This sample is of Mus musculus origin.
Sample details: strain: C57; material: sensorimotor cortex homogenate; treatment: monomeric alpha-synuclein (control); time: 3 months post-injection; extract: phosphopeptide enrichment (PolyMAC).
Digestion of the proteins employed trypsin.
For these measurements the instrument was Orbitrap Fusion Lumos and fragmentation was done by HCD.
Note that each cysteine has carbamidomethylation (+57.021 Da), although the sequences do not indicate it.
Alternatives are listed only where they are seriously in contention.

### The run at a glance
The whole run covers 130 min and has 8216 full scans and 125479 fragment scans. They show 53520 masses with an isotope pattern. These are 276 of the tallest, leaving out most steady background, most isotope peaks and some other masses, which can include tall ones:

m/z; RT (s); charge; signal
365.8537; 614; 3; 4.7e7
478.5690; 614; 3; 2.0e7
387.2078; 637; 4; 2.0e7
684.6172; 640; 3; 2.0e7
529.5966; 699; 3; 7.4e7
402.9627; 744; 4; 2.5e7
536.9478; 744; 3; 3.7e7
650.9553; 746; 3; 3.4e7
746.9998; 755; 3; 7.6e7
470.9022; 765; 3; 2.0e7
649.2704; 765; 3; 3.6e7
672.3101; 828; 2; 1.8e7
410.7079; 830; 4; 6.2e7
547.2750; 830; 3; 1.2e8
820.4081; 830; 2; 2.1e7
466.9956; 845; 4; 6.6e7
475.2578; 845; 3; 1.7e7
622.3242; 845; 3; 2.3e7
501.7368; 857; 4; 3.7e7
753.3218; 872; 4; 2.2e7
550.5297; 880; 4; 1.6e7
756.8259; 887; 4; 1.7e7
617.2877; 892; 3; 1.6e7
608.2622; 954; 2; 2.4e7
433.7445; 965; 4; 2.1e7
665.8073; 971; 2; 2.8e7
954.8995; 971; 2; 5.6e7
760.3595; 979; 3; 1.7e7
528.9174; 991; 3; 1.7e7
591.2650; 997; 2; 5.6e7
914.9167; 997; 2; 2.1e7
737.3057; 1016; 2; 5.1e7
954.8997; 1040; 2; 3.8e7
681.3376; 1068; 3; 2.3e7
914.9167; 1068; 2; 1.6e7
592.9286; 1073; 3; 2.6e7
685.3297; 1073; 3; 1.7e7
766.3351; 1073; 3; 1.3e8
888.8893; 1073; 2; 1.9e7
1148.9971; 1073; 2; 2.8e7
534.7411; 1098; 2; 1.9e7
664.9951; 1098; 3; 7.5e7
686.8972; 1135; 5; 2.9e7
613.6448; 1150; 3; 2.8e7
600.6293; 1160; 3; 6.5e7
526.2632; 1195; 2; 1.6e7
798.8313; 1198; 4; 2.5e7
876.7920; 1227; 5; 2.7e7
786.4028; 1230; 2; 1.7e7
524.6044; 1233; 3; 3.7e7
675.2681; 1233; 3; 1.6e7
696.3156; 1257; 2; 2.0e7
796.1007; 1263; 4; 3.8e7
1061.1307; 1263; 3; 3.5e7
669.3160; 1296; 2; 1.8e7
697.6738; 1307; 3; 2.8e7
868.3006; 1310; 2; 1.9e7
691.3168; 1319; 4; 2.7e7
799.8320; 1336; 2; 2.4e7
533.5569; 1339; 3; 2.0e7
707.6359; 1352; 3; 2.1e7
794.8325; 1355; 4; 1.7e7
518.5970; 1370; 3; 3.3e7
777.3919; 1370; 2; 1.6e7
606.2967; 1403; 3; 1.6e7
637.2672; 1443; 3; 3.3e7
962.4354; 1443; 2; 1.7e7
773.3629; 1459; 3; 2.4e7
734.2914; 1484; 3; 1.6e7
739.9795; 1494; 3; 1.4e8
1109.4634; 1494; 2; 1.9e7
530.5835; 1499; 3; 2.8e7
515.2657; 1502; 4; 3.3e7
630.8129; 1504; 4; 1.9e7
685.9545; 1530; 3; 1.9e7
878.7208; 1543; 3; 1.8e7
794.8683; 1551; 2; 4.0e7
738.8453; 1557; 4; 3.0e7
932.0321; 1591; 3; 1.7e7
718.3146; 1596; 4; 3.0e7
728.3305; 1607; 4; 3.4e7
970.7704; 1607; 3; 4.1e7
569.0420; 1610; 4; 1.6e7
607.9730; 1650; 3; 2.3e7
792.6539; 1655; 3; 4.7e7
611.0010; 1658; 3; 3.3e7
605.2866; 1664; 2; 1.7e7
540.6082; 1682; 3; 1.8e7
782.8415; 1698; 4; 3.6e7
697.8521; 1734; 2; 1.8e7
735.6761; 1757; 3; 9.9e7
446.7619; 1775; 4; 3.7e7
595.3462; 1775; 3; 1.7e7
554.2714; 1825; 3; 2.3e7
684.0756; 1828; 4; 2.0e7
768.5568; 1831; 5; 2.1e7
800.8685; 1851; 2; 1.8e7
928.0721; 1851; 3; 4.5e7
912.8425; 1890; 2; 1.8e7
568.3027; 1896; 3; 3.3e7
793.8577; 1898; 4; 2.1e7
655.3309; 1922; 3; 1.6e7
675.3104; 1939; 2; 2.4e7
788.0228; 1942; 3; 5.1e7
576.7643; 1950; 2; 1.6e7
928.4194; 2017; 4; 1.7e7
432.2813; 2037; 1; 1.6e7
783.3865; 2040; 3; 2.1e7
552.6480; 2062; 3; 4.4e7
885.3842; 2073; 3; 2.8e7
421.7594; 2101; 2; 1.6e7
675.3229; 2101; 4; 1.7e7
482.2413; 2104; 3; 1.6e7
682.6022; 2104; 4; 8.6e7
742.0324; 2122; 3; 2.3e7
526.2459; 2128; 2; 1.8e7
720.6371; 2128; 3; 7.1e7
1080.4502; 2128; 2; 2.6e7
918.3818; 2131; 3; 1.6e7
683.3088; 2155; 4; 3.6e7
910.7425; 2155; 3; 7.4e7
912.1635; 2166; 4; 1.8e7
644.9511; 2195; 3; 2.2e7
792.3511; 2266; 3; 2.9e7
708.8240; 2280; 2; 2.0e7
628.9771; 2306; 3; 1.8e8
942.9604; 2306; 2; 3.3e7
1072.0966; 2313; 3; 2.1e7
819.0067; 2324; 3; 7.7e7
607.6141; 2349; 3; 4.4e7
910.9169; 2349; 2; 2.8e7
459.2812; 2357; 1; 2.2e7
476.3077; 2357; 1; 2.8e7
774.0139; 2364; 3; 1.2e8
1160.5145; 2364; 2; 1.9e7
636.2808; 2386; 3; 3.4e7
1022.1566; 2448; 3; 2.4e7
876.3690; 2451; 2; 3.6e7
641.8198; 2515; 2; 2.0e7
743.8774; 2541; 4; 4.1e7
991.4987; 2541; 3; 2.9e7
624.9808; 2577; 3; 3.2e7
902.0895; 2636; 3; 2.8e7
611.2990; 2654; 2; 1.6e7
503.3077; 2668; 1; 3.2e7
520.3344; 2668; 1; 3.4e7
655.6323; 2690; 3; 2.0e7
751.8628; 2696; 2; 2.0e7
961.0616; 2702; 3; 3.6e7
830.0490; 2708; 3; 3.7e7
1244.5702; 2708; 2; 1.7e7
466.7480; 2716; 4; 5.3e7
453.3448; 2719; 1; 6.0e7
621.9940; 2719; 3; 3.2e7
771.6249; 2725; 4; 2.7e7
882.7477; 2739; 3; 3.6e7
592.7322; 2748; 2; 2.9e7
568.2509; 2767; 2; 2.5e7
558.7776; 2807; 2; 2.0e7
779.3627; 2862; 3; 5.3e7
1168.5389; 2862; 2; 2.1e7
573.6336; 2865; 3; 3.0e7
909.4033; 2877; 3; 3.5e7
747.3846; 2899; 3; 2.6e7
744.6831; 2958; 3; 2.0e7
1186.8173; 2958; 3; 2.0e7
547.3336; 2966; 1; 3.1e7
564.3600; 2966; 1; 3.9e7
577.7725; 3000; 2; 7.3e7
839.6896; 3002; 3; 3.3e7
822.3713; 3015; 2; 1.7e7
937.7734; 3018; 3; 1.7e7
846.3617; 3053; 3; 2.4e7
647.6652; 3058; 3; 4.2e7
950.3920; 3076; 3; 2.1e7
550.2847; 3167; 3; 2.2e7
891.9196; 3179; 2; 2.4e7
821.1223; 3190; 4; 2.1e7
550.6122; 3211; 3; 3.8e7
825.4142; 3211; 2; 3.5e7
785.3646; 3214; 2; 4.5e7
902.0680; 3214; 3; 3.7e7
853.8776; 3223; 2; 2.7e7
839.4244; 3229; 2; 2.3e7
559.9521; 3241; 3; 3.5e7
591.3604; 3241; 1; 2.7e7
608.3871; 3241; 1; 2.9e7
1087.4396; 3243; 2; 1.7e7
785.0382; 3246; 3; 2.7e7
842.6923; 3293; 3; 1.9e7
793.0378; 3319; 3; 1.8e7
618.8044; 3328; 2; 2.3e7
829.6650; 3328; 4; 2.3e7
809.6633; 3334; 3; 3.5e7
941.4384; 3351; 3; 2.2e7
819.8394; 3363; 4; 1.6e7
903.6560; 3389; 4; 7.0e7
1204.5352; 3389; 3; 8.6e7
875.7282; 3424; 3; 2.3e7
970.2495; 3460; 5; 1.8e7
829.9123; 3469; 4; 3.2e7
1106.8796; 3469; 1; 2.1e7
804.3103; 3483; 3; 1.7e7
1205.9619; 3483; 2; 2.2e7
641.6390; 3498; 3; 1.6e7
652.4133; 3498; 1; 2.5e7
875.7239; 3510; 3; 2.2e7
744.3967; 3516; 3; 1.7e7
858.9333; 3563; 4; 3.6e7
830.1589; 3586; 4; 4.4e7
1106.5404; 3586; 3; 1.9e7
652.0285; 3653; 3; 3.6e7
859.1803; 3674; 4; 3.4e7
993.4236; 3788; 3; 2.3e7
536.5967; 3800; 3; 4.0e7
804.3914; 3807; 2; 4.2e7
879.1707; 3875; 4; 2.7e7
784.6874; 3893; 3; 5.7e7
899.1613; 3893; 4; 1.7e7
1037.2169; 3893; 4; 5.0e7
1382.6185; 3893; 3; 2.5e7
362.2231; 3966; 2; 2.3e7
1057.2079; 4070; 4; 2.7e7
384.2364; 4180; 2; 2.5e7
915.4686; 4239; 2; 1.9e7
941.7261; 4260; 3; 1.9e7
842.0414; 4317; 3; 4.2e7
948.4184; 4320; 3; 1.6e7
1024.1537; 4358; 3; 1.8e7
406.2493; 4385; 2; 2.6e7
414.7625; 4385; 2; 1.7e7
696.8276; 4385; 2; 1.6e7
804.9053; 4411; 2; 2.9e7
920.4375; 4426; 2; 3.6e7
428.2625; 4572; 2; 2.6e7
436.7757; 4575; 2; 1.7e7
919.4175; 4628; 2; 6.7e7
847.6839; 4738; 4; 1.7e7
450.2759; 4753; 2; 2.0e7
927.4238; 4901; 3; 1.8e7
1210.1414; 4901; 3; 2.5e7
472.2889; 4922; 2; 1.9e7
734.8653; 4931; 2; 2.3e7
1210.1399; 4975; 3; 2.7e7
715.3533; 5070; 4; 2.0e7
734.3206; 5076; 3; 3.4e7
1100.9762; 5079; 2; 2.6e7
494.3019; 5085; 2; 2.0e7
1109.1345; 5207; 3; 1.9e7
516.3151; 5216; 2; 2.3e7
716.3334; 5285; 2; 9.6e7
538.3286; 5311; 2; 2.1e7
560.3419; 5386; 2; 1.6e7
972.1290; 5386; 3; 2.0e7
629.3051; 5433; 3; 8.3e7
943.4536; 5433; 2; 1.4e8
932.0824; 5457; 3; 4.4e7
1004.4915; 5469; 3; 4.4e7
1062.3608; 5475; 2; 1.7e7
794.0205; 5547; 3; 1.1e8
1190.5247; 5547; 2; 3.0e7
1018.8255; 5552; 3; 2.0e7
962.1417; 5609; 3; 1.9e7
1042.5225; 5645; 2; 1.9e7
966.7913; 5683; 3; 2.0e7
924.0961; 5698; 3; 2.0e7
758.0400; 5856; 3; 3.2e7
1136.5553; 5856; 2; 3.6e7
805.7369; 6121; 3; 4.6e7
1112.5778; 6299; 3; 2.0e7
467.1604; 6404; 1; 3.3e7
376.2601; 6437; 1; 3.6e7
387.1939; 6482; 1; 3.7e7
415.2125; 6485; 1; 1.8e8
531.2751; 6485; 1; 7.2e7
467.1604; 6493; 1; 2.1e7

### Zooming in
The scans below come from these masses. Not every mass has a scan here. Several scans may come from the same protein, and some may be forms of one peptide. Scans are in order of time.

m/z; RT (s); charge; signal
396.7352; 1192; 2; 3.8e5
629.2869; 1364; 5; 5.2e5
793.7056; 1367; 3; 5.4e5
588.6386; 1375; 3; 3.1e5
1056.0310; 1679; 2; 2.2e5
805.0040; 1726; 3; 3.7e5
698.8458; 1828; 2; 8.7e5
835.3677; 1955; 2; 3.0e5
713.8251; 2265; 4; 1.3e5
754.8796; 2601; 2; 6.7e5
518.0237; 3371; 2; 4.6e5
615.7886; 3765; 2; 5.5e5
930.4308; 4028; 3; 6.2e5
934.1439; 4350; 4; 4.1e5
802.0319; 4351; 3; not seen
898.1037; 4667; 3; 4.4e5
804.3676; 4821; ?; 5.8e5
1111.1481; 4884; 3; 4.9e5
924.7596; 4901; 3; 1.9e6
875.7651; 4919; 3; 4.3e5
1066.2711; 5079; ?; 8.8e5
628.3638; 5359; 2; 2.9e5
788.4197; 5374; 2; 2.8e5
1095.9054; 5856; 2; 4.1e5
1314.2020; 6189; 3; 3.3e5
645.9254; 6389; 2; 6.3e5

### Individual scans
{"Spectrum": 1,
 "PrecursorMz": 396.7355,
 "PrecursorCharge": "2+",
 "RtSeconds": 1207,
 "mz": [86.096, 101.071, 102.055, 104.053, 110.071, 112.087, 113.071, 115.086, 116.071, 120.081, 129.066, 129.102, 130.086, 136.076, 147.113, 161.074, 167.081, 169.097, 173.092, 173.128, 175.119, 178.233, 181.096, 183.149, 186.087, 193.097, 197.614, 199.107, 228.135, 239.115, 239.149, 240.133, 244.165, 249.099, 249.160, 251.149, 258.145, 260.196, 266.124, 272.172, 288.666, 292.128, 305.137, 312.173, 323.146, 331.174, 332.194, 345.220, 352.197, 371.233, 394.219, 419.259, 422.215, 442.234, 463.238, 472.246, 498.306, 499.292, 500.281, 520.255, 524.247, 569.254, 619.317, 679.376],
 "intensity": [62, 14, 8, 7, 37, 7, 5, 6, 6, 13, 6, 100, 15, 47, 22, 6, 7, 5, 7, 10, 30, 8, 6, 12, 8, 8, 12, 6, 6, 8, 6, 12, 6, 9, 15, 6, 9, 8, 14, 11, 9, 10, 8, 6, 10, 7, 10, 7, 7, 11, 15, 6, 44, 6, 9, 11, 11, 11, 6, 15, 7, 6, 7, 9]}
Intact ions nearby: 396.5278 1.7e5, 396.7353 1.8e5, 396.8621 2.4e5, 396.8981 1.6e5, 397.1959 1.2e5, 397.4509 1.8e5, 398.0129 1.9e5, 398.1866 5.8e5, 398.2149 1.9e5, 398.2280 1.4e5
Rank 1: not identified

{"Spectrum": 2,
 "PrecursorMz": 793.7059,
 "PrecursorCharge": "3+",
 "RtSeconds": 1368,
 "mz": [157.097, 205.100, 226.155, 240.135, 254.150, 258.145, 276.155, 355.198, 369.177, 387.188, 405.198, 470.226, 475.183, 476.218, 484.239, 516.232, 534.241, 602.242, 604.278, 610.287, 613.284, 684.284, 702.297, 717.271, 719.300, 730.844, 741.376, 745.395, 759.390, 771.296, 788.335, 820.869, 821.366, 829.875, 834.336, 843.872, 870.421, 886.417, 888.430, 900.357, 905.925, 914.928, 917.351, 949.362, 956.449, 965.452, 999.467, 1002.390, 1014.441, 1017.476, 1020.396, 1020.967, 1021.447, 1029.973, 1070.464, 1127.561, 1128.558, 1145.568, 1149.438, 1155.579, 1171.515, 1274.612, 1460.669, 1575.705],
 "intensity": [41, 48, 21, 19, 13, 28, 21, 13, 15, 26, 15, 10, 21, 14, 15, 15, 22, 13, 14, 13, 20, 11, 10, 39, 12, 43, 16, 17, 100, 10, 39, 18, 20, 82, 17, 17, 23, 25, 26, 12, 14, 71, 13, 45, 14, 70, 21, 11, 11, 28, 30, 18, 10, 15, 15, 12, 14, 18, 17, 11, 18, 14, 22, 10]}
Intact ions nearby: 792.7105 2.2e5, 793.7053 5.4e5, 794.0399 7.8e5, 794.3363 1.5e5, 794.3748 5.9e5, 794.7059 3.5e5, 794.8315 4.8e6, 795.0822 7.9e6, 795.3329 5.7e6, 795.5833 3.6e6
Rank 1: KSS[Phospho]PKEEVASEPEEAASPTTPK
Confidence: speculative, 25%
Alternative assignments: KSSPKEEVAS[Phospho]EPEEAASPTTPK (speculative, 15%); KS[Phospho]SPKEEVASEPEEAASPTTPK (speculative, 10%); GSLPFRT[Phospho]KCINGTINYPTCV isolated at M+1 (speculative, 10%)
Source protein: Nucleolar protein 56 (Nop56, Q9D6Z1), if the peptide is right
Explained peaks, taking the likeliest candidate: [(226.155, "y2-18"), (719.300, "b6-18"), (886.417, "y17(2+)"), (965.452, "b8"), (1127.561, "y11"), (1128.558, "y11 M+1")]

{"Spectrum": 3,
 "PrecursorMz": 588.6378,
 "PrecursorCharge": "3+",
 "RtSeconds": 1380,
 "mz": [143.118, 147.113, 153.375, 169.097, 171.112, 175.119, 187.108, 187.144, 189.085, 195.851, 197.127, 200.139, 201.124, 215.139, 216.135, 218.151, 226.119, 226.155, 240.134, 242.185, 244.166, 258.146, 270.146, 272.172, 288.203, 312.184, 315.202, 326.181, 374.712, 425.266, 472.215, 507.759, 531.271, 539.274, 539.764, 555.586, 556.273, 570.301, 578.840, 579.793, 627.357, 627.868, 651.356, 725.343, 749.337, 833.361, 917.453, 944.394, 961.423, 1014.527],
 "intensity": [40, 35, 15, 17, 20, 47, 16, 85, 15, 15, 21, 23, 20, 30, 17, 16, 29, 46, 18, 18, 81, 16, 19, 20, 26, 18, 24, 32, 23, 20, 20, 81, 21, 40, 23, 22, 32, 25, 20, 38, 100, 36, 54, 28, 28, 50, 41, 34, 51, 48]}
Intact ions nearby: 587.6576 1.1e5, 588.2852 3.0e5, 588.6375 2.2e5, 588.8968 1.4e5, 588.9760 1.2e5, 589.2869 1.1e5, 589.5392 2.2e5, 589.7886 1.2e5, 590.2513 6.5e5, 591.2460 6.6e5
Rank 1: KNTS[Phospho]PPSSDKTIIAPK
Confidence: fair, 75%
Alternative assignments: KNT[Phospho]SPPSSDKTIIAPK (speculative, 15%)
Too few site-determining ions to place the modification firmly.
Source protein: Voltage-gated inwardly rectifying potassium channel KCNH7 (Kcnh7, Q9ER47)
Explained peaks, taking the likeliest candidate: [(147.113, "y1"), (226.119, "b2-17"), (226.155, "y2-18"), (244.166, "y2"), (315.202, "y3"), (326.181, "b3-18"), (627.357, "y12(2+)"), (725.343, "b13(2+)")]

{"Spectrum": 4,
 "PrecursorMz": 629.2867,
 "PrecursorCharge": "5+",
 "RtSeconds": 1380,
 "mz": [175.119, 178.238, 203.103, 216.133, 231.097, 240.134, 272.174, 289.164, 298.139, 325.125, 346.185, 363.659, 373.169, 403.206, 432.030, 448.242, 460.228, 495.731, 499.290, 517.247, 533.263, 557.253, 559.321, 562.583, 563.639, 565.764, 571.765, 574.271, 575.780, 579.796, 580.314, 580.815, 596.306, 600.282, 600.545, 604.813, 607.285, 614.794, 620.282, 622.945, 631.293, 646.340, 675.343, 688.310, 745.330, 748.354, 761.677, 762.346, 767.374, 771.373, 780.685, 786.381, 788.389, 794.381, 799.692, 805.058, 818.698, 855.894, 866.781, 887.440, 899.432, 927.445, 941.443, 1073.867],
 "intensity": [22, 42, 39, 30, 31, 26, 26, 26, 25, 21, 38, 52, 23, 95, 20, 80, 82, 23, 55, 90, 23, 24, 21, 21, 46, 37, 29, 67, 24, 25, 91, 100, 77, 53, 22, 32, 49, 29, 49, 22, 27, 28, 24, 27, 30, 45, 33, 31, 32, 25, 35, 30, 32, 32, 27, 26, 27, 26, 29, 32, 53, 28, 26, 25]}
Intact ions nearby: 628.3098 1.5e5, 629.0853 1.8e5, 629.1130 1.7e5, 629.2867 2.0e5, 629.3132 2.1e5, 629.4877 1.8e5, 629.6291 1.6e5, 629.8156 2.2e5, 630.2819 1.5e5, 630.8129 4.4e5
Rank 1: RAHT[Phospho]PTPGIYMGRPTHSGGGGGGGGGGGGGGGGGGR isolated at M+1
Confidence: fair, 75%
Alternative assignments: RAHTPT[Phospho]PGIYMGRPTHSGGGGGGGGGGGGGGGGGGR isolated at M+1 (speculative, 10%)
Too few site-determining ions to place the modification firmly.
Source protein: Transformer-2 protein homolog alpha (Tra2a, E9QP00)
Explained peaks, taking the likeliest candidate: [(175.119, "y1"), (289.164, "y3"), (346.185, "y4"), (363.659, "b6-18(2+)"), (373.169, "y11(2+)"), (403.206, "y5"), (448.242, "b4-98"), (460.228, "y6"), (517.247, "y7"), (557.253, "y8-17"), (574.271, "y8"), (631.293, "y9"), (646.340, "b6-98"), (688.310, "y10"), (745.330, "y11"), (761.677, "b23(3+)"), (780.685, "b24(3+)"), (799.692, "b25(3+)"), (818.698, "b26(3+)"), (927.445, "b16(2+)")]

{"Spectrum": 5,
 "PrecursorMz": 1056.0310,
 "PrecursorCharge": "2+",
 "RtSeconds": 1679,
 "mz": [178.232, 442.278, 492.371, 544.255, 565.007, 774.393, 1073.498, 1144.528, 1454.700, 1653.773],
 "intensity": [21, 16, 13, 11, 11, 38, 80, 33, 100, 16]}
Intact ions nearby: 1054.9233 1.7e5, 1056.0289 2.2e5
Rank 1: IKTDGAAPNVAPSDVGGGGGTNR
Confidence: tentative, 60%
Alternative assignments: none close
Source protein: Contactin-1 (Cntn1, P12960), if the peptide is right
Explained peaks: [(544.255, "y6-17"), (774.393, "y9"), (1073.498, "y12"), (1144.528, "y13"), (1454.700, "y16"), (1653.773, "y19")]

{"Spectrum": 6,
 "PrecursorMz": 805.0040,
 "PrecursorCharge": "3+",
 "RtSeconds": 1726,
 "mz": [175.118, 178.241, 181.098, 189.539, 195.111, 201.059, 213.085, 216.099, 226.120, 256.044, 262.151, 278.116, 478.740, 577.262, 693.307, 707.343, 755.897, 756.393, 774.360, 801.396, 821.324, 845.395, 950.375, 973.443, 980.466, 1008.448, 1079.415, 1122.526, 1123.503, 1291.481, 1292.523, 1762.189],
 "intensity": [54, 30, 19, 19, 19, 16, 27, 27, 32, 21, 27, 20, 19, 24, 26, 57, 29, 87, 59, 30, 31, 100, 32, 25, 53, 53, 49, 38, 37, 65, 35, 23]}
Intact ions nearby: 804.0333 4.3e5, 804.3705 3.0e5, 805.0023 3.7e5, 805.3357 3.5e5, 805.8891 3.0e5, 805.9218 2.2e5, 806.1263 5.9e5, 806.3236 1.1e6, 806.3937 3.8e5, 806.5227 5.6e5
Rank 1: RASVCAEAYNPDEEEDDAESR
Confidence: firm, 99%
Alternative assignments: none close
Source protein: cAMP-dependent protein kinase type II-beta regulatory subunit (Prkar2b, P31324)
Explained peaks: [(175.118, "y1"), (213.085, "internal PD"), (262.151, "y2"), (278.116, "internal YN"), (577.262, "y5"), (774.360, "b7"), (821.324, "y7"), (845.395, "b8"), (950.375, "y8"), (980.466, "a9"), (1008.448, "b9"), (1079.415, "y9"), (1291.481, "y11")]

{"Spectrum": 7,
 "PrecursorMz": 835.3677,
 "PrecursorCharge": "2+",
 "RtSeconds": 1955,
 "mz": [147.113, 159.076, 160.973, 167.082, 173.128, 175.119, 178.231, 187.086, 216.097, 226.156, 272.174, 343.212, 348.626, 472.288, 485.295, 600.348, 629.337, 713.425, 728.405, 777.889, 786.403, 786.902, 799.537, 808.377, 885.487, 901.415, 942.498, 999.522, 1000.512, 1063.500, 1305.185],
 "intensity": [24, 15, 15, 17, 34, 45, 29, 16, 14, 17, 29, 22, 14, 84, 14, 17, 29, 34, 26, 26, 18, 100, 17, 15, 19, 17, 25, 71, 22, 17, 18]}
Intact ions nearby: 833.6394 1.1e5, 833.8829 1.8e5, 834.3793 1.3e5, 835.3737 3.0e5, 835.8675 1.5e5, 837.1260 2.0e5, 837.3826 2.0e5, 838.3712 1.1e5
Rank 1: SNSS[Phospho]GGTGGGDLQPSLR
Confidence: speculative, 35%
Alternative assignments: SNS[Phospho]SGGTGGGDLQPSLR (speculative, 25%); S[Phospho]NSSGGTGGGDLQPSLR (speculative, 20%); SNSSGGT[Phospho]GGGDLQPSLR (speculative, 5%)
Too few site-determining ions to place the modification firmly.
Source protein: Ankyrin repeat domain 50 (Ankrd50, F7BE84)
Explained peaks, taking the likeliest candidate: [(175.119, "y1"), (216.097, "internal GGT"), (472.288, "y4"), (600.348, "y5"), (713.425, "y6"), (885.487, "y8"), (942.498, "y9"), (999.522, "y10")]

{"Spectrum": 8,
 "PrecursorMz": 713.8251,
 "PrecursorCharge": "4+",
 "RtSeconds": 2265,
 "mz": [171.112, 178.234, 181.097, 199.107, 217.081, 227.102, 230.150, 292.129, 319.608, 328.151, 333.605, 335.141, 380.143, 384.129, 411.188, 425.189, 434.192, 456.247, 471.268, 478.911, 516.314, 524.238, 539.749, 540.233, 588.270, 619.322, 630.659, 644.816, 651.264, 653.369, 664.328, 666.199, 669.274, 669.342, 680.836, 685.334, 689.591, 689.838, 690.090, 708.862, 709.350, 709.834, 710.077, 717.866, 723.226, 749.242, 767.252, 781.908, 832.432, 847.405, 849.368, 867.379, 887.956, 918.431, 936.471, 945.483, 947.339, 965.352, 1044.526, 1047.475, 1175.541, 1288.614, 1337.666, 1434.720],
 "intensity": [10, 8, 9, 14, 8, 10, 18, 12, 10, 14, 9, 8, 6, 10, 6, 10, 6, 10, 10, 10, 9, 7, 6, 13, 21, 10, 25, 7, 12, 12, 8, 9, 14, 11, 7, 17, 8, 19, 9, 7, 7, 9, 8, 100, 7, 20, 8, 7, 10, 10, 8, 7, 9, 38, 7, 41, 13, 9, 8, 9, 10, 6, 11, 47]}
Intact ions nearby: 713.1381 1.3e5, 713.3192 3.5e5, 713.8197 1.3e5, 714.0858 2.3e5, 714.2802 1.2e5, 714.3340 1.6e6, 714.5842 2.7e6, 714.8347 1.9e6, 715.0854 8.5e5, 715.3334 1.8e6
Rank 1: no confident match

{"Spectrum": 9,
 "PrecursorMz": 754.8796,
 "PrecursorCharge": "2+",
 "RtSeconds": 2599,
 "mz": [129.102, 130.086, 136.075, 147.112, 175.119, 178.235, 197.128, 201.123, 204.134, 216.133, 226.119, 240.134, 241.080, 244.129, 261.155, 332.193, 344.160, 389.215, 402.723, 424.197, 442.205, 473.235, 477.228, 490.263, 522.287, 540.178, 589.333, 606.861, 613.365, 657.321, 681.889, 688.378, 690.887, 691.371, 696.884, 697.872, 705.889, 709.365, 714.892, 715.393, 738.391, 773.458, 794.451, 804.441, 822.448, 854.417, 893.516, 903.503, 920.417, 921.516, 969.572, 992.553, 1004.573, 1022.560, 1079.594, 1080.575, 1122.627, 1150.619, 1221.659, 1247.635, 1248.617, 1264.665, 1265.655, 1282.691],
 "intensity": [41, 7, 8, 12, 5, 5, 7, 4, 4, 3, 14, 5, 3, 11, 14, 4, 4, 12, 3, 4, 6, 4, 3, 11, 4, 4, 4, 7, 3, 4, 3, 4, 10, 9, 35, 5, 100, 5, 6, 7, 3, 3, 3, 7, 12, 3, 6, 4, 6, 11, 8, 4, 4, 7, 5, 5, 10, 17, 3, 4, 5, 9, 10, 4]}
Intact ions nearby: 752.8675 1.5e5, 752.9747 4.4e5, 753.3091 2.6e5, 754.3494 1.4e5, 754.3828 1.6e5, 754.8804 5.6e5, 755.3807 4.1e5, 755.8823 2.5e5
Rank 1: [Acetyl]-SS[Phospho]SRPVALVTGANK
Confidence: tentative, 55%
Alternative assignments: [Acetyl]-S[Phospho]SSRPVALVTGANK (speculative, 30%); [Acetyl]-SSS[Phospho]RPVALVTGANK (speculative, 10%)
Too few site-determining ions to place the modification firmly.
Source protein: Carbonyl reductase [NADPH] 1 (Cbr1, P48758)
Explained peaks, taking the likeliest candidate: [(129.102, "y1-18"), (130.086, "y1-17"), (147.112, "y1"), (197.128, "internal PV"), (201.123, "internal VT"), (244.129, "y2-17"), (261.155, "y2"), (332.193, "y3"), (389.215, "y4"), (442.205, "b4-98"), (473.235, "y5-17"), (490.263, "y5"), (540.178, "b4"), (589.333, "y6"), (606.861, "y12(2+)"), (705.889, "precursor-98(2+)"), (709.365, "b7-98"), (773.458, "y8"), (822.448, "b8-98"), (920.417, "b8"), (921.516, "b9-98"), (969.572, "y10"), (1022.560, "b10-98"), (1079.594, "b11-98"), (1150.619, "b12-98"), (1248.617, "b12"), (1264.665, "b13-98")]

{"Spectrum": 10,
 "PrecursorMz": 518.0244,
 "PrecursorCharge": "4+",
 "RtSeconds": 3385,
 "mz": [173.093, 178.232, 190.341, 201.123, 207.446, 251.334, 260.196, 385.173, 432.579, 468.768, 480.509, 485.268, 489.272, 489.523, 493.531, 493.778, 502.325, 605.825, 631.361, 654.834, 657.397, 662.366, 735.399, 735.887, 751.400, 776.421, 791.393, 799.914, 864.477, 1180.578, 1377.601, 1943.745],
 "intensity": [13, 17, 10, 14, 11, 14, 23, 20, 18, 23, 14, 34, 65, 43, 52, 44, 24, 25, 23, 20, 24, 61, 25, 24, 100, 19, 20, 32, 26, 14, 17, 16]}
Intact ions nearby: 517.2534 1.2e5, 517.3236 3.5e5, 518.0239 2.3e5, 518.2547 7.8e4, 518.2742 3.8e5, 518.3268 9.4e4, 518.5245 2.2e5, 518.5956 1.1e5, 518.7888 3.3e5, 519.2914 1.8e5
Rank 1: unassigned

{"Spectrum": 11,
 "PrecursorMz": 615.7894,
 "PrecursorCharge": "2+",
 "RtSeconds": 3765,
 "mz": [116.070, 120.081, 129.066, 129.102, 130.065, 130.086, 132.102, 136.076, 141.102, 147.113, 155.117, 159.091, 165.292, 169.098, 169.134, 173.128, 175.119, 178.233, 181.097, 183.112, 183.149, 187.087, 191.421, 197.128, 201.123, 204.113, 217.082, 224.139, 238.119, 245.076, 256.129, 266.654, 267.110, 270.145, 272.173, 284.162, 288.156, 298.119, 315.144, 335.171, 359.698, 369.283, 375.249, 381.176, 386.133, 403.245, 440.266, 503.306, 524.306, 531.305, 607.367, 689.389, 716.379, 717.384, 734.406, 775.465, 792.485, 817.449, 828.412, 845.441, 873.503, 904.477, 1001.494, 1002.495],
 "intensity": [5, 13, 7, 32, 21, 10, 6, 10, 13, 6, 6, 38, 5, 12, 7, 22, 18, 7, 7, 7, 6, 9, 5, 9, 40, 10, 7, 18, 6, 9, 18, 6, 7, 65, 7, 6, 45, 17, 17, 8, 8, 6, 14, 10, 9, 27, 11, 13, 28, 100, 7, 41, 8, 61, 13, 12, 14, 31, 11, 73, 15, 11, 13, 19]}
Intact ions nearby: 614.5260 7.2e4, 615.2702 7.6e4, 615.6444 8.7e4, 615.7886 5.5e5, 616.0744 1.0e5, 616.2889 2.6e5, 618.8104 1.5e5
Rank 1: RFVQWQSS[Phospho]I
Confidence: fair, 70%
Alternative assignments: RFVQWQS[Phospho]SI (speculative, 25%)
Too few site-determining ions to place the modification firmly.
Source protein: Protein tweety homolog 1 (Ttyh1, Q9D3A9)
Explained peaks, taking the likeliest candidate: [(120.081, "imm F"), (132.102, "y1"), (159.091, "imm W"), (201.123, "y2-98"), (288.156, "y3-98"), (315.144, "internal QW"), (375.249, "a3"), (386.133, "y3"), (403.245, "b3"), (503.306, "a4"), (531.305, "b4"), (689.389, "a5"), (717.384, "b5"), (817.449, "a6"), (828.412, "b6-17"), (845.441, "b6"), (1001.494, "b8-98")]

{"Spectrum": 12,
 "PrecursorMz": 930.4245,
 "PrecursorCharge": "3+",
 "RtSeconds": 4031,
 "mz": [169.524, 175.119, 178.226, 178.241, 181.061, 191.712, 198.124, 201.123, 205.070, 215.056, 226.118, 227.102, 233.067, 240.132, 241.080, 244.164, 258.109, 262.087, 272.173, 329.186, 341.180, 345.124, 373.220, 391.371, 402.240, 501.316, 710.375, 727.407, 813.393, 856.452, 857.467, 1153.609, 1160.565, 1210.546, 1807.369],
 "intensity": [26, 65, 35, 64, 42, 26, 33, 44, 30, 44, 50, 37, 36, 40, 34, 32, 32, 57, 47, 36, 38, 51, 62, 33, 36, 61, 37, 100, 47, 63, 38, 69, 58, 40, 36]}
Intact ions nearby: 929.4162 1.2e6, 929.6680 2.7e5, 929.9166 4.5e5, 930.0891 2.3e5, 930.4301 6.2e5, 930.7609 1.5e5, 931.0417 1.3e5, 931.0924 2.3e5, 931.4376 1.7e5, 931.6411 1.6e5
Rank 1: NM[Oxidation]TVEQLLTGS[Phospho]PTS[Phospho]PTVEPEKPTR isolated at M+1
Confidence: tentative, 50%
Alternative assignments: NM[Oxidation]TVEQLLTGSPT[Phospho]S[Phospho]PTVEPEKPTR isolated at M+1 (speculative, 10%); NM[Oxidation]TVEQLLT[Phospho]GS[Phospho]PTSPTVEPEKPTR isolated at M+1 (speculative, 5%); NM[Oxidation]TVEQLLT[Phospho]GSPTS[Phospho]PTVEPEKPTR isolated at M+1 (speculative, 5%)
Too few site-determining ions to place the modification firmly.
Source protein: (E3-independent) E2 ubiquitin-conjugating enzyme UBE2O (Ube2o, Q6ZPJ3), if the peptide is right
Explained peaks, taking the likeliest candidate: [(175.119, "y1"), (262.087, "b2"), (345.124, "b3-18"), (373.220, "y3"), (501.316, "y4"), (710.375, "y6-17"), (727.407, "y6"), (856.452, "y7"), (1153.609, "y10")]

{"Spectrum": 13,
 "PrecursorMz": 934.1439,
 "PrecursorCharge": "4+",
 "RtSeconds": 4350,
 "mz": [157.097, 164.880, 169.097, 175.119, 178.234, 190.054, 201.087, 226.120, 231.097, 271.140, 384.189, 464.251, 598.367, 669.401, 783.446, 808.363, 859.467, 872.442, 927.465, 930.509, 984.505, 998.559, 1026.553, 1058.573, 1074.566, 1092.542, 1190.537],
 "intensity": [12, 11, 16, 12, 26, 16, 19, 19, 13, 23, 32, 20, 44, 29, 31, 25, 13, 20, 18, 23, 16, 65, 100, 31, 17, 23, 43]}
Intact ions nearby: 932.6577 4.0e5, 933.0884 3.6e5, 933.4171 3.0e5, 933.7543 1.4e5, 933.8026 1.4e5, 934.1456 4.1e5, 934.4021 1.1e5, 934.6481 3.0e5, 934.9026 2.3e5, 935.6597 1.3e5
Rank 1: GVNFAEEPM[Oxidation]RS[Phospho]DSEN[Deamidated]GEEEEAAEAGAFNAPVINR
Confidence: tentative, 55%
Alternative assignments: none close
Source protein: cAMP-dependent protein kinase type II-beta regulatory subunit (Prkar2b, P31324), if the peptide is right
Explained peaks: [(157.097, "b2"), (175.119, "y1"), (271.140, "b3"), (598.367, "y5"), (669.401, "y6"), (783.446, "y7"), (930.509, "y8"), (1058.573, "y10")]

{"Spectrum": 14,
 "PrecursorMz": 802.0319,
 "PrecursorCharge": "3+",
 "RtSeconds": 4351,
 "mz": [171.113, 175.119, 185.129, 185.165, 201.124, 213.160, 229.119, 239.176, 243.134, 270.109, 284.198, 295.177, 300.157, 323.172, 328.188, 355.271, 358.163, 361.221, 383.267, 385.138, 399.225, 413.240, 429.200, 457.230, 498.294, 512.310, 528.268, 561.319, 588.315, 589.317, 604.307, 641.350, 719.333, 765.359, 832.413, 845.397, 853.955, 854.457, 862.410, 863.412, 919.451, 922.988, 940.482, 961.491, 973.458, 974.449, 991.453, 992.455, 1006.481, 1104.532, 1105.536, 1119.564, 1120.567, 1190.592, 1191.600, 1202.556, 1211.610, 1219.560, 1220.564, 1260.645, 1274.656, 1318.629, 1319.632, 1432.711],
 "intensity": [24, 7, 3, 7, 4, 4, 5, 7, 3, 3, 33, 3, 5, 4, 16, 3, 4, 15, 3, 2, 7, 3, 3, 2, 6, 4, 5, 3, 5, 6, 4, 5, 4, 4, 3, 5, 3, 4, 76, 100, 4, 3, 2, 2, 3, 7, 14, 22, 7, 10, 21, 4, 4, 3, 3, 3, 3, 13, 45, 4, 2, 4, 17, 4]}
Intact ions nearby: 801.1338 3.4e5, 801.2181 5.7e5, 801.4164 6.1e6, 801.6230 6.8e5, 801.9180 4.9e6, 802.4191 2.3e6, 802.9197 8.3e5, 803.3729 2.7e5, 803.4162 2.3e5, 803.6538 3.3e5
Rank 1: DVLGSEREQHLGCGT[Phospho]PGLEGGR
Confidence: tentative, 55%
Alternative assignments: none close
Source protein: Histone-lysine N-methyltransferase 2D (Kmt2d, Q6PDK2), if the peptide is right
Explained peaks: [(175.119, "y1"), (328.188, "b3"), (588.315, "y6")]
Looks chimeric with: AVLVDLEPGTMDSVR [z=2] - b2 171.113, b3 284.198, y3 361.221, b4 383.267, b5 498.294, y7 765.359, y8 862.410, y9 991.453, y10 1104.532, y11 1219.560, y12 1318.629

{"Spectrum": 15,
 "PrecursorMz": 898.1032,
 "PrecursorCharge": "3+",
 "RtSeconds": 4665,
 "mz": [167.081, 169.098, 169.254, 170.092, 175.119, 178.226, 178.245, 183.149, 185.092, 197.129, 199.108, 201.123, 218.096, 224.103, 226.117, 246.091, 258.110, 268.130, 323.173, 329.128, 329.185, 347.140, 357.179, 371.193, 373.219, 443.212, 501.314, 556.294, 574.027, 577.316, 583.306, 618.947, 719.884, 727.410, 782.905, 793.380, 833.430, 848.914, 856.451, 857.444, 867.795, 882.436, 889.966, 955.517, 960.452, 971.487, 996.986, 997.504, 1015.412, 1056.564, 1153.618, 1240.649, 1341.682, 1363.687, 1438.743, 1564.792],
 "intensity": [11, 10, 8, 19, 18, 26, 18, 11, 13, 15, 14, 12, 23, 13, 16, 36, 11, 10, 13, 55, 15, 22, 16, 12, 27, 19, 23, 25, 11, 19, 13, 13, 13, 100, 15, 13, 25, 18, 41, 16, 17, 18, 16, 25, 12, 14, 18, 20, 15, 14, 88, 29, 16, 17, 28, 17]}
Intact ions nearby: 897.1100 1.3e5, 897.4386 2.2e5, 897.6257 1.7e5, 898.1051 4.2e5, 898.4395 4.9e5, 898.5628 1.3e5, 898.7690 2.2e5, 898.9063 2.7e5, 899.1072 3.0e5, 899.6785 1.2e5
Rank 1: NMTVEQLLTGS[Phospho]PTSPTVEPEKPTR
Confidence: firm, 98%
Alternative assignments: none close
Source protein: (E3-independent) E2 ubiquitin-conjugating enzyme UBE2O (Ube2o, Q6ZPJ3)
Explained peaks: [(167.081, "internal SP-18"), (175.119, "y1"), (185.092, "internal SP"), (199.108, "internal PT"), (201.123, "internal TV"), (218.096, "a2"), (246.091, "b2"), (258.110, "internal EQ"), (329.128, "b3-18"), (347.140, "b3"), (357.179, "internal VEQ"), (371.193, "internal EQL"), (373.219, "y3"), (501.314, "y4"), (577.316, "y10(2+)"), (583.306, "internal PTSPTV"), (719.884, "y13(2+)"), (727.410, "y6"), (782.905, "y15-98(2+)"), (833.430, "y16-98(2+)"), (856.451, "y7"), (889.966, "y17-98(2+)"), (955.517, "y8"), (1056.564, "y9"), (1153.618, "y10"), (1240.649, "y11"), (1341.682, "y12"), (1438.743, "y13"), (1564.792, "y15-98")]

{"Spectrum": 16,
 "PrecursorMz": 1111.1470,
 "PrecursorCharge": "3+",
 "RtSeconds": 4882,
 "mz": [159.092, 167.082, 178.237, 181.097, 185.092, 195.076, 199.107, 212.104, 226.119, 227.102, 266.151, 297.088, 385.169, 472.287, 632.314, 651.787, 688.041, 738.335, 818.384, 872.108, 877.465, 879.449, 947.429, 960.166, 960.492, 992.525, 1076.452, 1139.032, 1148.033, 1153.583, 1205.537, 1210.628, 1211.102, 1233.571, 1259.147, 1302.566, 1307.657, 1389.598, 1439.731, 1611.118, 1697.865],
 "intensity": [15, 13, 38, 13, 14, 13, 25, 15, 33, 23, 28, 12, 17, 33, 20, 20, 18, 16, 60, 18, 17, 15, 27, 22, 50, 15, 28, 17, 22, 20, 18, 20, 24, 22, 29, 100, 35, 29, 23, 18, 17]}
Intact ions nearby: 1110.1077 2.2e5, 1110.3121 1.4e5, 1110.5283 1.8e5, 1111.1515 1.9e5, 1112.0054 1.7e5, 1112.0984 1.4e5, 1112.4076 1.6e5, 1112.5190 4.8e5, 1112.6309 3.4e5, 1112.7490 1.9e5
Rank 1: KISSESFSSLSSDY[Phospho]LETSPEEEGECPLSR isolated at M+1
Confidence: speculative, 25%
Alternative assignments: KISSESFSSLSS[Phospho]DYLETSPEEEGECPLSR isolated at M+1 (speculative, 10%); KISS[Phospho]ESFSSLSSDYLETSPEEEGECPLSR isolated at M+1 (speculative, 10%); KISSES[Phospho]FSSLSSDYLETSPEEEGECPLSR isolated at M+1 (speculative, 10%)
Too few site-determining ions to place the modification firmly.
Source protein: Guanylate cyclase soluble subunit alpha-2 (Gucy1a2, F8VQK3), if the peptide is right
Explained peaks, taking the likeliest candidate: [(472.287, "y4"), (651.787, "y11(2+)"), (818.384, "y7"), (947.429, "y8"), (1076.452, "y9"), (1153.583, "b11"), (1302.566, "y11"), (1389.598, "y12")]

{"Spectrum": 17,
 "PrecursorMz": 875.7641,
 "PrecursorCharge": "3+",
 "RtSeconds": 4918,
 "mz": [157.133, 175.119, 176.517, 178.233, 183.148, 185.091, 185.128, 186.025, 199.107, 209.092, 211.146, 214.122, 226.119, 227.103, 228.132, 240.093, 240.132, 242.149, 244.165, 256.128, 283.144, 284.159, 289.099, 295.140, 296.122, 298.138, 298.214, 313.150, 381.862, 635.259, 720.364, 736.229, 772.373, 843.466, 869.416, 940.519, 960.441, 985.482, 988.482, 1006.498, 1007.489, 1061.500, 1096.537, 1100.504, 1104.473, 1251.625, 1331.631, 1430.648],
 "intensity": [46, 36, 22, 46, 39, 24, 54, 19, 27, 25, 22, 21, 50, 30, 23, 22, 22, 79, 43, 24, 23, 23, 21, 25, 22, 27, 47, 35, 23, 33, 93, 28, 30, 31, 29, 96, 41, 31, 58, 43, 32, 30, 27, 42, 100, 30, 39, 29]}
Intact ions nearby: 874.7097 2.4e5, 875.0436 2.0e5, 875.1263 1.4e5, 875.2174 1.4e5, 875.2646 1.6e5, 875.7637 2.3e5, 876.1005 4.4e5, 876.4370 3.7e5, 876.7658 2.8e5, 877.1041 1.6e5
Rank 1: ALIQPSQCSPLVNISGPLDHSS[Phospho]PK
Confidence: fair, 80%
Alternative assignments: ALIQPSQCSPLVNISGPLDHS[Phospho]SPK (speculative, 10%)
Too few site-determining ions to place the modification firmly.
Source protein: Voltage-gated inwardly rectifying potassium channel KCNH7 (Kcnh7, Q9ER47)
Explained peaks, taking the likeliest candidate: [(157.133, "a2"), (185.128, "b2"), (244.165, "y2"), (295.140, "internal QPS-18"), (298.214, "b3"), (313.150, "internal QPS"), (635.259, "y5"), (772.373, "y14(2+)"), (985.482, "b9"), (1006.498, "y10-98"), (1100.504, "y20(2+)"), (1104.473, "y10"), (1430.648, "y13")]

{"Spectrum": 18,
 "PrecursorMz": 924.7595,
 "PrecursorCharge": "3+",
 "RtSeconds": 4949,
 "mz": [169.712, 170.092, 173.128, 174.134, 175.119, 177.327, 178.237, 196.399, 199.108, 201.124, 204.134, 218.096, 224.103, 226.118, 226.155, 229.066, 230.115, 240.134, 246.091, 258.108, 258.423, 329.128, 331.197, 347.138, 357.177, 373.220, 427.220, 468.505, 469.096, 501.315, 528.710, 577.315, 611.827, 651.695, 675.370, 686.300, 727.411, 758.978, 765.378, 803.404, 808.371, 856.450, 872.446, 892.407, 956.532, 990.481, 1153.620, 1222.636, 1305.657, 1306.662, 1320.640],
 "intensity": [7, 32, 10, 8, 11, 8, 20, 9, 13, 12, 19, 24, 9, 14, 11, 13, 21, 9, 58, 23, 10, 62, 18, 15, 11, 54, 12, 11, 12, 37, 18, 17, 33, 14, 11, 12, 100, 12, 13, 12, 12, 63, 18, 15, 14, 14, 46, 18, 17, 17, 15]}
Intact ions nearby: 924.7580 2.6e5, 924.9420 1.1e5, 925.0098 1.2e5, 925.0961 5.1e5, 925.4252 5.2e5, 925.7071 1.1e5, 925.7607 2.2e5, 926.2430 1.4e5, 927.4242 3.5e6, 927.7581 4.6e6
Relative to scan 15, the neutral mass is about 79.97 Da heavier. Recurring here: that scan's b3, y1, y3, y4, y6, y7, y10 and y10(2+).
Rank 1: NMTVEQLLTGS[Phospho]PTS[Phospho]PTVEPEKPTR
Confidence: fair, 75%
Alternative assignments: NMTVEQLLT[Phospho]GSPTS[Phospho]PTVEPEKPTR (speculative, 10%); NMTVEQLLTGSPT[Phospho]S[Phospho]PTVEPEKPTR (speculative, 5%)
Too few site-determining ions to place the modification firmly.
Source protein: (E3-independent) E2 ubiquitin-conjugating enzyme UBE2O (Ube2o, Q6ZPJ3)
Explained peaks, taking the likeliest candidate: [(173.128, "internal TV-28"), (175.119, "y1"), (199.108, "internal PT"), (201.124, "internal TV"), (218.096, "a2"), (226.155, "internal KP"), (229.066, "b2-17"), (230.115, "internal EQ-28"), (246.091, "b2"), (258.108, "internal EQ"), (329.128, "b3-18"), (347.138, "b3"), (357.177, "internal VEQ"), (373.220, "y3"), (427.220, "internal PTVE"), (501.315, "y4"), (577.315, "y10(2+)"), (611.827, "y11-98(2+)"), (727.411, "y6"), (856.450, "y7"), (1153.620, "y10"), (1222.636, "y11-98")]

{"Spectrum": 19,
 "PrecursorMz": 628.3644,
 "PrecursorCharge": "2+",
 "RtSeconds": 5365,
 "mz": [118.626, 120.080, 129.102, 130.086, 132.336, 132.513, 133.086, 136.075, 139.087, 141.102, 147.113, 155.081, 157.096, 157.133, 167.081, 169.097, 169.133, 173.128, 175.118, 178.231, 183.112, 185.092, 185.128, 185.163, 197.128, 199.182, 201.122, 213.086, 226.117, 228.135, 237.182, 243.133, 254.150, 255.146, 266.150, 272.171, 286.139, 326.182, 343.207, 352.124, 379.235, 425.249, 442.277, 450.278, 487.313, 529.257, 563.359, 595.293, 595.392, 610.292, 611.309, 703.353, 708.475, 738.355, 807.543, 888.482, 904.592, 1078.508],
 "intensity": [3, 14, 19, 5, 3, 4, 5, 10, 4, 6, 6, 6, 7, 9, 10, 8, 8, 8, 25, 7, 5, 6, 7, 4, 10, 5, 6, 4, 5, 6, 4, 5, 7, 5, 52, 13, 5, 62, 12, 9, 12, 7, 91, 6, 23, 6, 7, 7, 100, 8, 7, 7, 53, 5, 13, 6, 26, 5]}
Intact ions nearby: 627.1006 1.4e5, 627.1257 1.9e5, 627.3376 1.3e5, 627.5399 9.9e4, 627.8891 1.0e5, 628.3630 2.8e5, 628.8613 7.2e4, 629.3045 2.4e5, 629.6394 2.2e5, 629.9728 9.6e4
Rank 1: ALS[Phospho]PVIPIIPR
Confidence: firm, 99%
Alternative assignments: none close
Source protein: Histone-lysine N-methyltransferase 2D (Kmt2d, Q6PDK2)
Explained peaks: [(157.133, "a2"), (175.118, "y1"), (185.128, "b2"), (254.150, "b3-98"), (255.146, "y2-17"), (272.171, "y2"), (352.124, "b3"), (487.313, "y9-98(2+)"), (563.359, "b6-98"), (595.392, "y5"), (708.475, "y6"), (807.543, "y7"), (904.592, "y8")]

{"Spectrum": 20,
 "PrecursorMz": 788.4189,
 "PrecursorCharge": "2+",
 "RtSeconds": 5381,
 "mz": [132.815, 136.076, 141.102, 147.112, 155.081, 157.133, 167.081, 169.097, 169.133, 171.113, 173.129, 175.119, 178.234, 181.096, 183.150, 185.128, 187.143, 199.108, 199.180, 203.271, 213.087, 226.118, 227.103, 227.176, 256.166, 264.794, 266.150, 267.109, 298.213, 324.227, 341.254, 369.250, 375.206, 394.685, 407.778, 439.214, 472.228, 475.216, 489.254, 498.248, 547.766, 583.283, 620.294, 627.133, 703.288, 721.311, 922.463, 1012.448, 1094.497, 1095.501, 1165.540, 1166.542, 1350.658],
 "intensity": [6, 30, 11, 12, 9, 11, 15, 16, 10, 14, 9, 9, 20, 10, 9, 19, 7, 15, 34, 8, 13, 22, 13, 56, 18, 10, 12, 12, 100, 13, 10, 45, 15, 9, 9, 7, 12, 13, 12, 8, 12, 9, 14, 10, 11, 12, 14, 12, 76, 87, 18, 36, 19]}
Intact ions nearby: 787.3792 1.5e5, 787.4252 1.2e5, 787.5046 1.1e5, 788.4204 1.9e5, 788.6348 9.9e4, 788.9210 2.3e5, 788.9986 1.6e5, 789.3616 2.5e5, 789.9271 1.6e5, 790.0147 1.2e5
Rank 1: ILALAPTFEMNPMK
Confidence: firm, 99%
Alternative assignments: none close
Source protein: Contactin-1 (Cntn1, P12960)
Explained peaks: [(147.112, "y1"), (199.180, "a2"), (227.176, "b2"), (256.166, "internal ALA"), (298.213, "b3"), (369.250, "internal LALA"), (375.206, "y3"), (472.228, "y4-17"), (475.216, "internal PTFE"), (489.254, "y4"), (583.283, "y10(2+)"), (620.294, "y5"), (1094.497, "y9"), (1095.501, "y9 M+1"), (1165.540, "y10")]

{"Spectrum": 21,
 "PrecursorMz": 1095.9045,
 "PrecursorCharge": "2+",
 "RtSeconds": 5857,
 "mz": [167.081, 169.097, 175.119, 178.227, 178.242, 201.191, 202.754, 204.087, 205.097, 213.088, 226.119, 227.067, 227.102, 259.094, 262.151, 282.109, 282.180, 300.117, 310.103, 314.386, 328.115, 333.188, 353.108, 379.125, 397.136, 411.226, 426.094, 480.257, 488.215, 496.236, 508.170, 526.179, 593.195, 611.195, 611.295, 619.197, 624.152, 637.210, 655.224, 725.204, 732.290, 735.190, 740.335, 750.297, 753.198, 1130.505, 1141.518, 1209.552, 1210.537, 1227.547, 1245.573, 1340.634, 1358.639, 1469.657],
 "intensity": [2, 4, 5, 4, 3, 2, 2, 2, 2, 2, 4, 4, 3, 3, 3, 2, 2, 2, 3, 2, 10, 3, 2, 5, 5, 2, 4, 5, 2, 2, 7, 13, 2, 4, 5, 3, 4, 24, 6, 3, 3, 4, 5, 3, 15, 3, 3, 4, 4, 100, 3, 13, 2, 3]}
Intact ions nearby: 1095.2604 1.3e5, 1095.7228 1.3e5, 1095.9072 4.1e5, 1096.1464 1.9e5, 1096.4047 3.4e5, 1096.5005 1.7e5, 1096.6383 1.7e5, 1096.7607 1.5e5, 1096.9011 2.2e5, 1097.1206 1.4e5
Rank 1: [Acetyl]-S[Phospho]DTS[Phospho]EEIPNFEEMFASR
Confidence: fair, 75%
Alternative assignments: [Acetyl]-SDT[Phospho]S[Phospho]EEIPNFEEMFASR (speculative, 20%)
Too few site-determining ions to place the modification firmly.
Source protein: RNA guanine-N7 methyltransferase activating subunit (Ramac, Q9CQY2)
Explained peaks, taking the likeliest candidate: [(175.119, "y1"), (227.067, "b2-98"), (259.094, "internal EE"), (262.151, "y2"), (328.115, "b3-98"), (333.188, "y3"), (426.094, "b3"), (480.257, "y4"), (488.215, "internal PNFE"), (611.295, "y5"), (624.152, "b5-98"), (740.335, "y6"), (753.198, "b6-98"), (1130.505, "y9"), (1209.552, "y10-18"), (1227.547, "y10"), (1340.634, "y11"), (1469.657, "y12")]

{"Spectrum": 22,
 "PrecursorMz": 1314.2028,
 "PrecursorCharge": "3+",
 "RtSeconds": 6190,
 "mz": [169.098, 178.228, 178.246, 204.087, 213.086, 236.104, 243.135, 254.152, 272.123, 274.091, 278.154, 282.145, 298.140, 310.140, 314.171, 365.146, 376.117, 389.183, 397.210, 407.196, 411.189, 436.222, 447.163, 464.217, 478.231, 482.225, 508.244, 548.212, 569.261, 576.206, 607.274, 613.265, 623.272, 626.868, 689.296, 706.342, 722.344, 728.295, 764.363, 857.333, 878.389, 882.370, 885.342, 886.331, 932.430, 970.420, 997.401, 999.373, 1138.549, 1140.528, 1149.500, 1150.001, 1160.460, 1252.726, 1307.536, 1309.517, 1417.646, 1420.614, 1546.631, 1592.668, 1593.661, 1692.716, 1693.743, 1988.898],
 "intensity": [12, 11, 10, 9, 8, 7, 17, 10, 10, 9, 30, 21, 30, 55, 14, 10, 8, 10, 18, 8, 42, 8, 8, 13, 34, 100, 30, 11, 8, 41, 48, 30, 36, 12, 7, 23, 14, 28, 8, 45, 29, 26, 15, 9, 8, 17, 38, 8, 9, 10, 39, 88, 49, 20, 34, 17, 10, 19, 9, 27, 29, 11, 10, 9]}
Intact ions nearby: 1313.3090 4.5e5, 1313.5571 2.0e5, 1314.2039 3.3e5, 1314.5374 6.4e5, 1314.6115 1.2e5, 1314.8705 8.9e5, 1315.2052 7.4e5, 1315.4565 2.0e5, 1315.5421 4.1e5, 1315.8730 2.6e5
Rank 1: [Gln->pyro-Glu]-QGLEAMDEILS[Phospho]S[Phospho]PEPPDPAEVGDLFYDCVDTEMK
Confidence: firm, 99%
Alternative assignments: none close
Source protein: Secernin-1 (Scrn1, Q9CZC8)
Explained peaks: [(169.098, "internal PA"), (213.086, "internal PD"), (243.135, "internal LE"), (254.152, "a3"), (272.123, "internal VGD"), (278.154, "y2"), (282.145, "b3"), (298.140, "internal PAE"), (310.140, "internal PPD"), (314.171, "internal LEA"), (376.117, "internal MDE"), (389.183, "y3-18"), (397.210, "internal PAEV"), (407.196, "y3"), (411.189, "b4"), (464.217, "b5-18"), (478.231, "internal PPDPA"), (482.225, "b5"), (508.244, "y4"), (569.261, "internal PAEVGD"), (607.274, "internal PPDPAE"), (613.265, "b6"), (623.272, "y5"), (722.344, "y6"), (728.295, "b7"), (857.333, "b8"), (882.370, "y7"), (970.420, "b9"), (997.401, "y8"), (1149.500, "y20(2+)"), (1150.001, "y20(2+) M+1"), (1160.460, "y9"), (1307.536, "y10"), (1420.614, "y11"), (1592.668, "y13"), (1593.661, "y13 M+1")]

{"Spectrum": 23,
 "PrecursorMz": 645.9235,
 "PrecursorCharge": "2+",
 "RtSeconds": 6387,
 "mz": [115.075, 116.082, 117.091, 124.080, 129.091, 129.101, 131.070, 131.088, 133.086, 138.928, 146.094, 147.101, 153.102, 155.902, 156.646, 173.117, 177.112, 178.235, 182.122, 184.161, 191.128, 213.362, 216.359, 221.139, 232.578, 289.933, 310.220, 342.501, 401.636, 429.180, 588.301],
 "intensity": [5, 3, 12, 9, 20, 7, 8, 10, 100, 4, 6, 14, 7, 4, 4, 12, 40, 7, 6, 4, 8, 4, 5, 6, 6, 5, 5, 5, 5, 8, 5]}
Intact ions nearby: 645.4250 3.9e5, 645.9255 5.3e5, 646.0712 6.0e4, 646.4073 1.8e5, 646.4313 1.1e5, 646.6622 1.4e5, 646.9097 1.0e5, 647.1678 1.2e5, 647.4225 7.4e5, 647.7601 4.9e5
Rank 1: KTRPPVRLVPK
Confidence: tentative, 60%
Alternative assignments: none close
Source protein: Zinc finger protein 710 (Znf710, Q3U288), if the peptide is right
Explained peaks: [(129.101, "y1-18")]

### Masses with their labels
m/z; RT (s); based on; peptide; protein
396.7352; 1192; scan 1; not assigned; -
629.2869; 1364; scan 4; RAHT[Phospho]PTPGIYMGRPTHSGGGGGGGGGGGGGGGGGGR isolated at M+1 (site uncertain); Tra2a
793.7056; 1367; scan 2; KSS[Phospho]PKEEVASEPEEAASPTTPK (only a guess); Nop56, if the peptide is right
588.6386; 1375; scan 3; KNTS[Phospho]PPSSDKTIIAPK (site uncertain); Kcnh7
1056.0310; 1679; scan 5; IKTDGAAPNVAPSDVGGGGGTNR (uncertain); Cntn1, if the peptide is right
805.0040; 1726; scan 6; RASVCAEAYNPDEEEDDAESR; Prkar2b
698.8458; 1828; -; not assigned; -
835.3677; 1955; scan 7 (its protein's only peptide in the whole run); SNSS[Phospho]GGTGGGDLQPSLR (site uncertain); Ankrd50 (rests on one peptide)
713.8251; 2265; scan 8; not assigned; -
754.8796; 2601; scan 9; [Acetyl]-SS[Phospho]SRPVALVTGANK (site uncertain); Cbr1
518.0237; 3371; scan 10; not assigned; -
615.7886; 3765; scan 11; RFVQWQSS[Phospho]I (site uncertain); Ttyh1
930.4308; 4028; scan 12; NM[Oxidation]TVEQLLTGS[Phospho]PTS[Phospho]PTVEPEKPTR isolated at M+1 (only a guess); Ube2o, if the peptide is right
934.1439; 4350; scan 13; GVNFAEEPM[Oxidation]RS[Phospho]DSEN[Deamidated]GEEEEAAEAGAFNAPVINR (uncertain); Prkar2b, if the peptide is right
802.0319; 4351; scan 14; DVLGSEREQHLGCGT[Phospho]PGLEGGR (uncertain); Kmt2d, if the peptide is right
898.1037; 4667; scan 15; NMTVEQLLTGS[Phospho]PTSPTVEPEKPTR; Ube2o
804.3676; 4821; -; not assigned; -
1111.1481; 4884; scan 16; KISSESFSSLSSDY[Phospho]LETSPEEEGECPLSR isolated at M+1 (only a guess); Gucy1a2, if the peptide is right
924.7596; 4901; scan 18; NMTVEQLLTGS[Phospho]PTS[Phospho]PTVEPEKPTR (site uncertain); Ube2o
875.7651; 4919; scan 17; ALIQPSQCSPLVNISGPLDHSS[Phospho]PK (site uncertain); Kcnh7
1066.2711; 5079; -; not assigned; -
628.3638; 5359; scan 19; ALS[Phospho]PVIPIIPR; Kmt2d
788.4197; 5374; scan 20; ILALAPTFEMNPMK; Cntn1
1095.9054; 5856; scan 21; [Acetyl]-S[Phospho]DTS[Phospho]EEIPNFEEMFASR (site uncertain); Ramac
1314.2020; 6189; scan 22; [Gln->pyro-Glu]-QGLEAMDEILS[Phospho]S[Phospho]PEPPDPAEVGDLFYDCVDTEMK; Scrn1
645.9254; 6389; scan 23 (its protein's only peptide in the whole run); KTRPPVRLVPK (uncertain); Znf710, if the peptide is right (rests on one peptide)

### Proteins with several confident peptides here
- Scans 3 and 17: 2 peptides of Voltage-gated inwardly rectifying potassium channel KCNH7 (Kcnh7, Q9ER47). These scans cover residues 218-241 and 347-362 of its 1195 residues.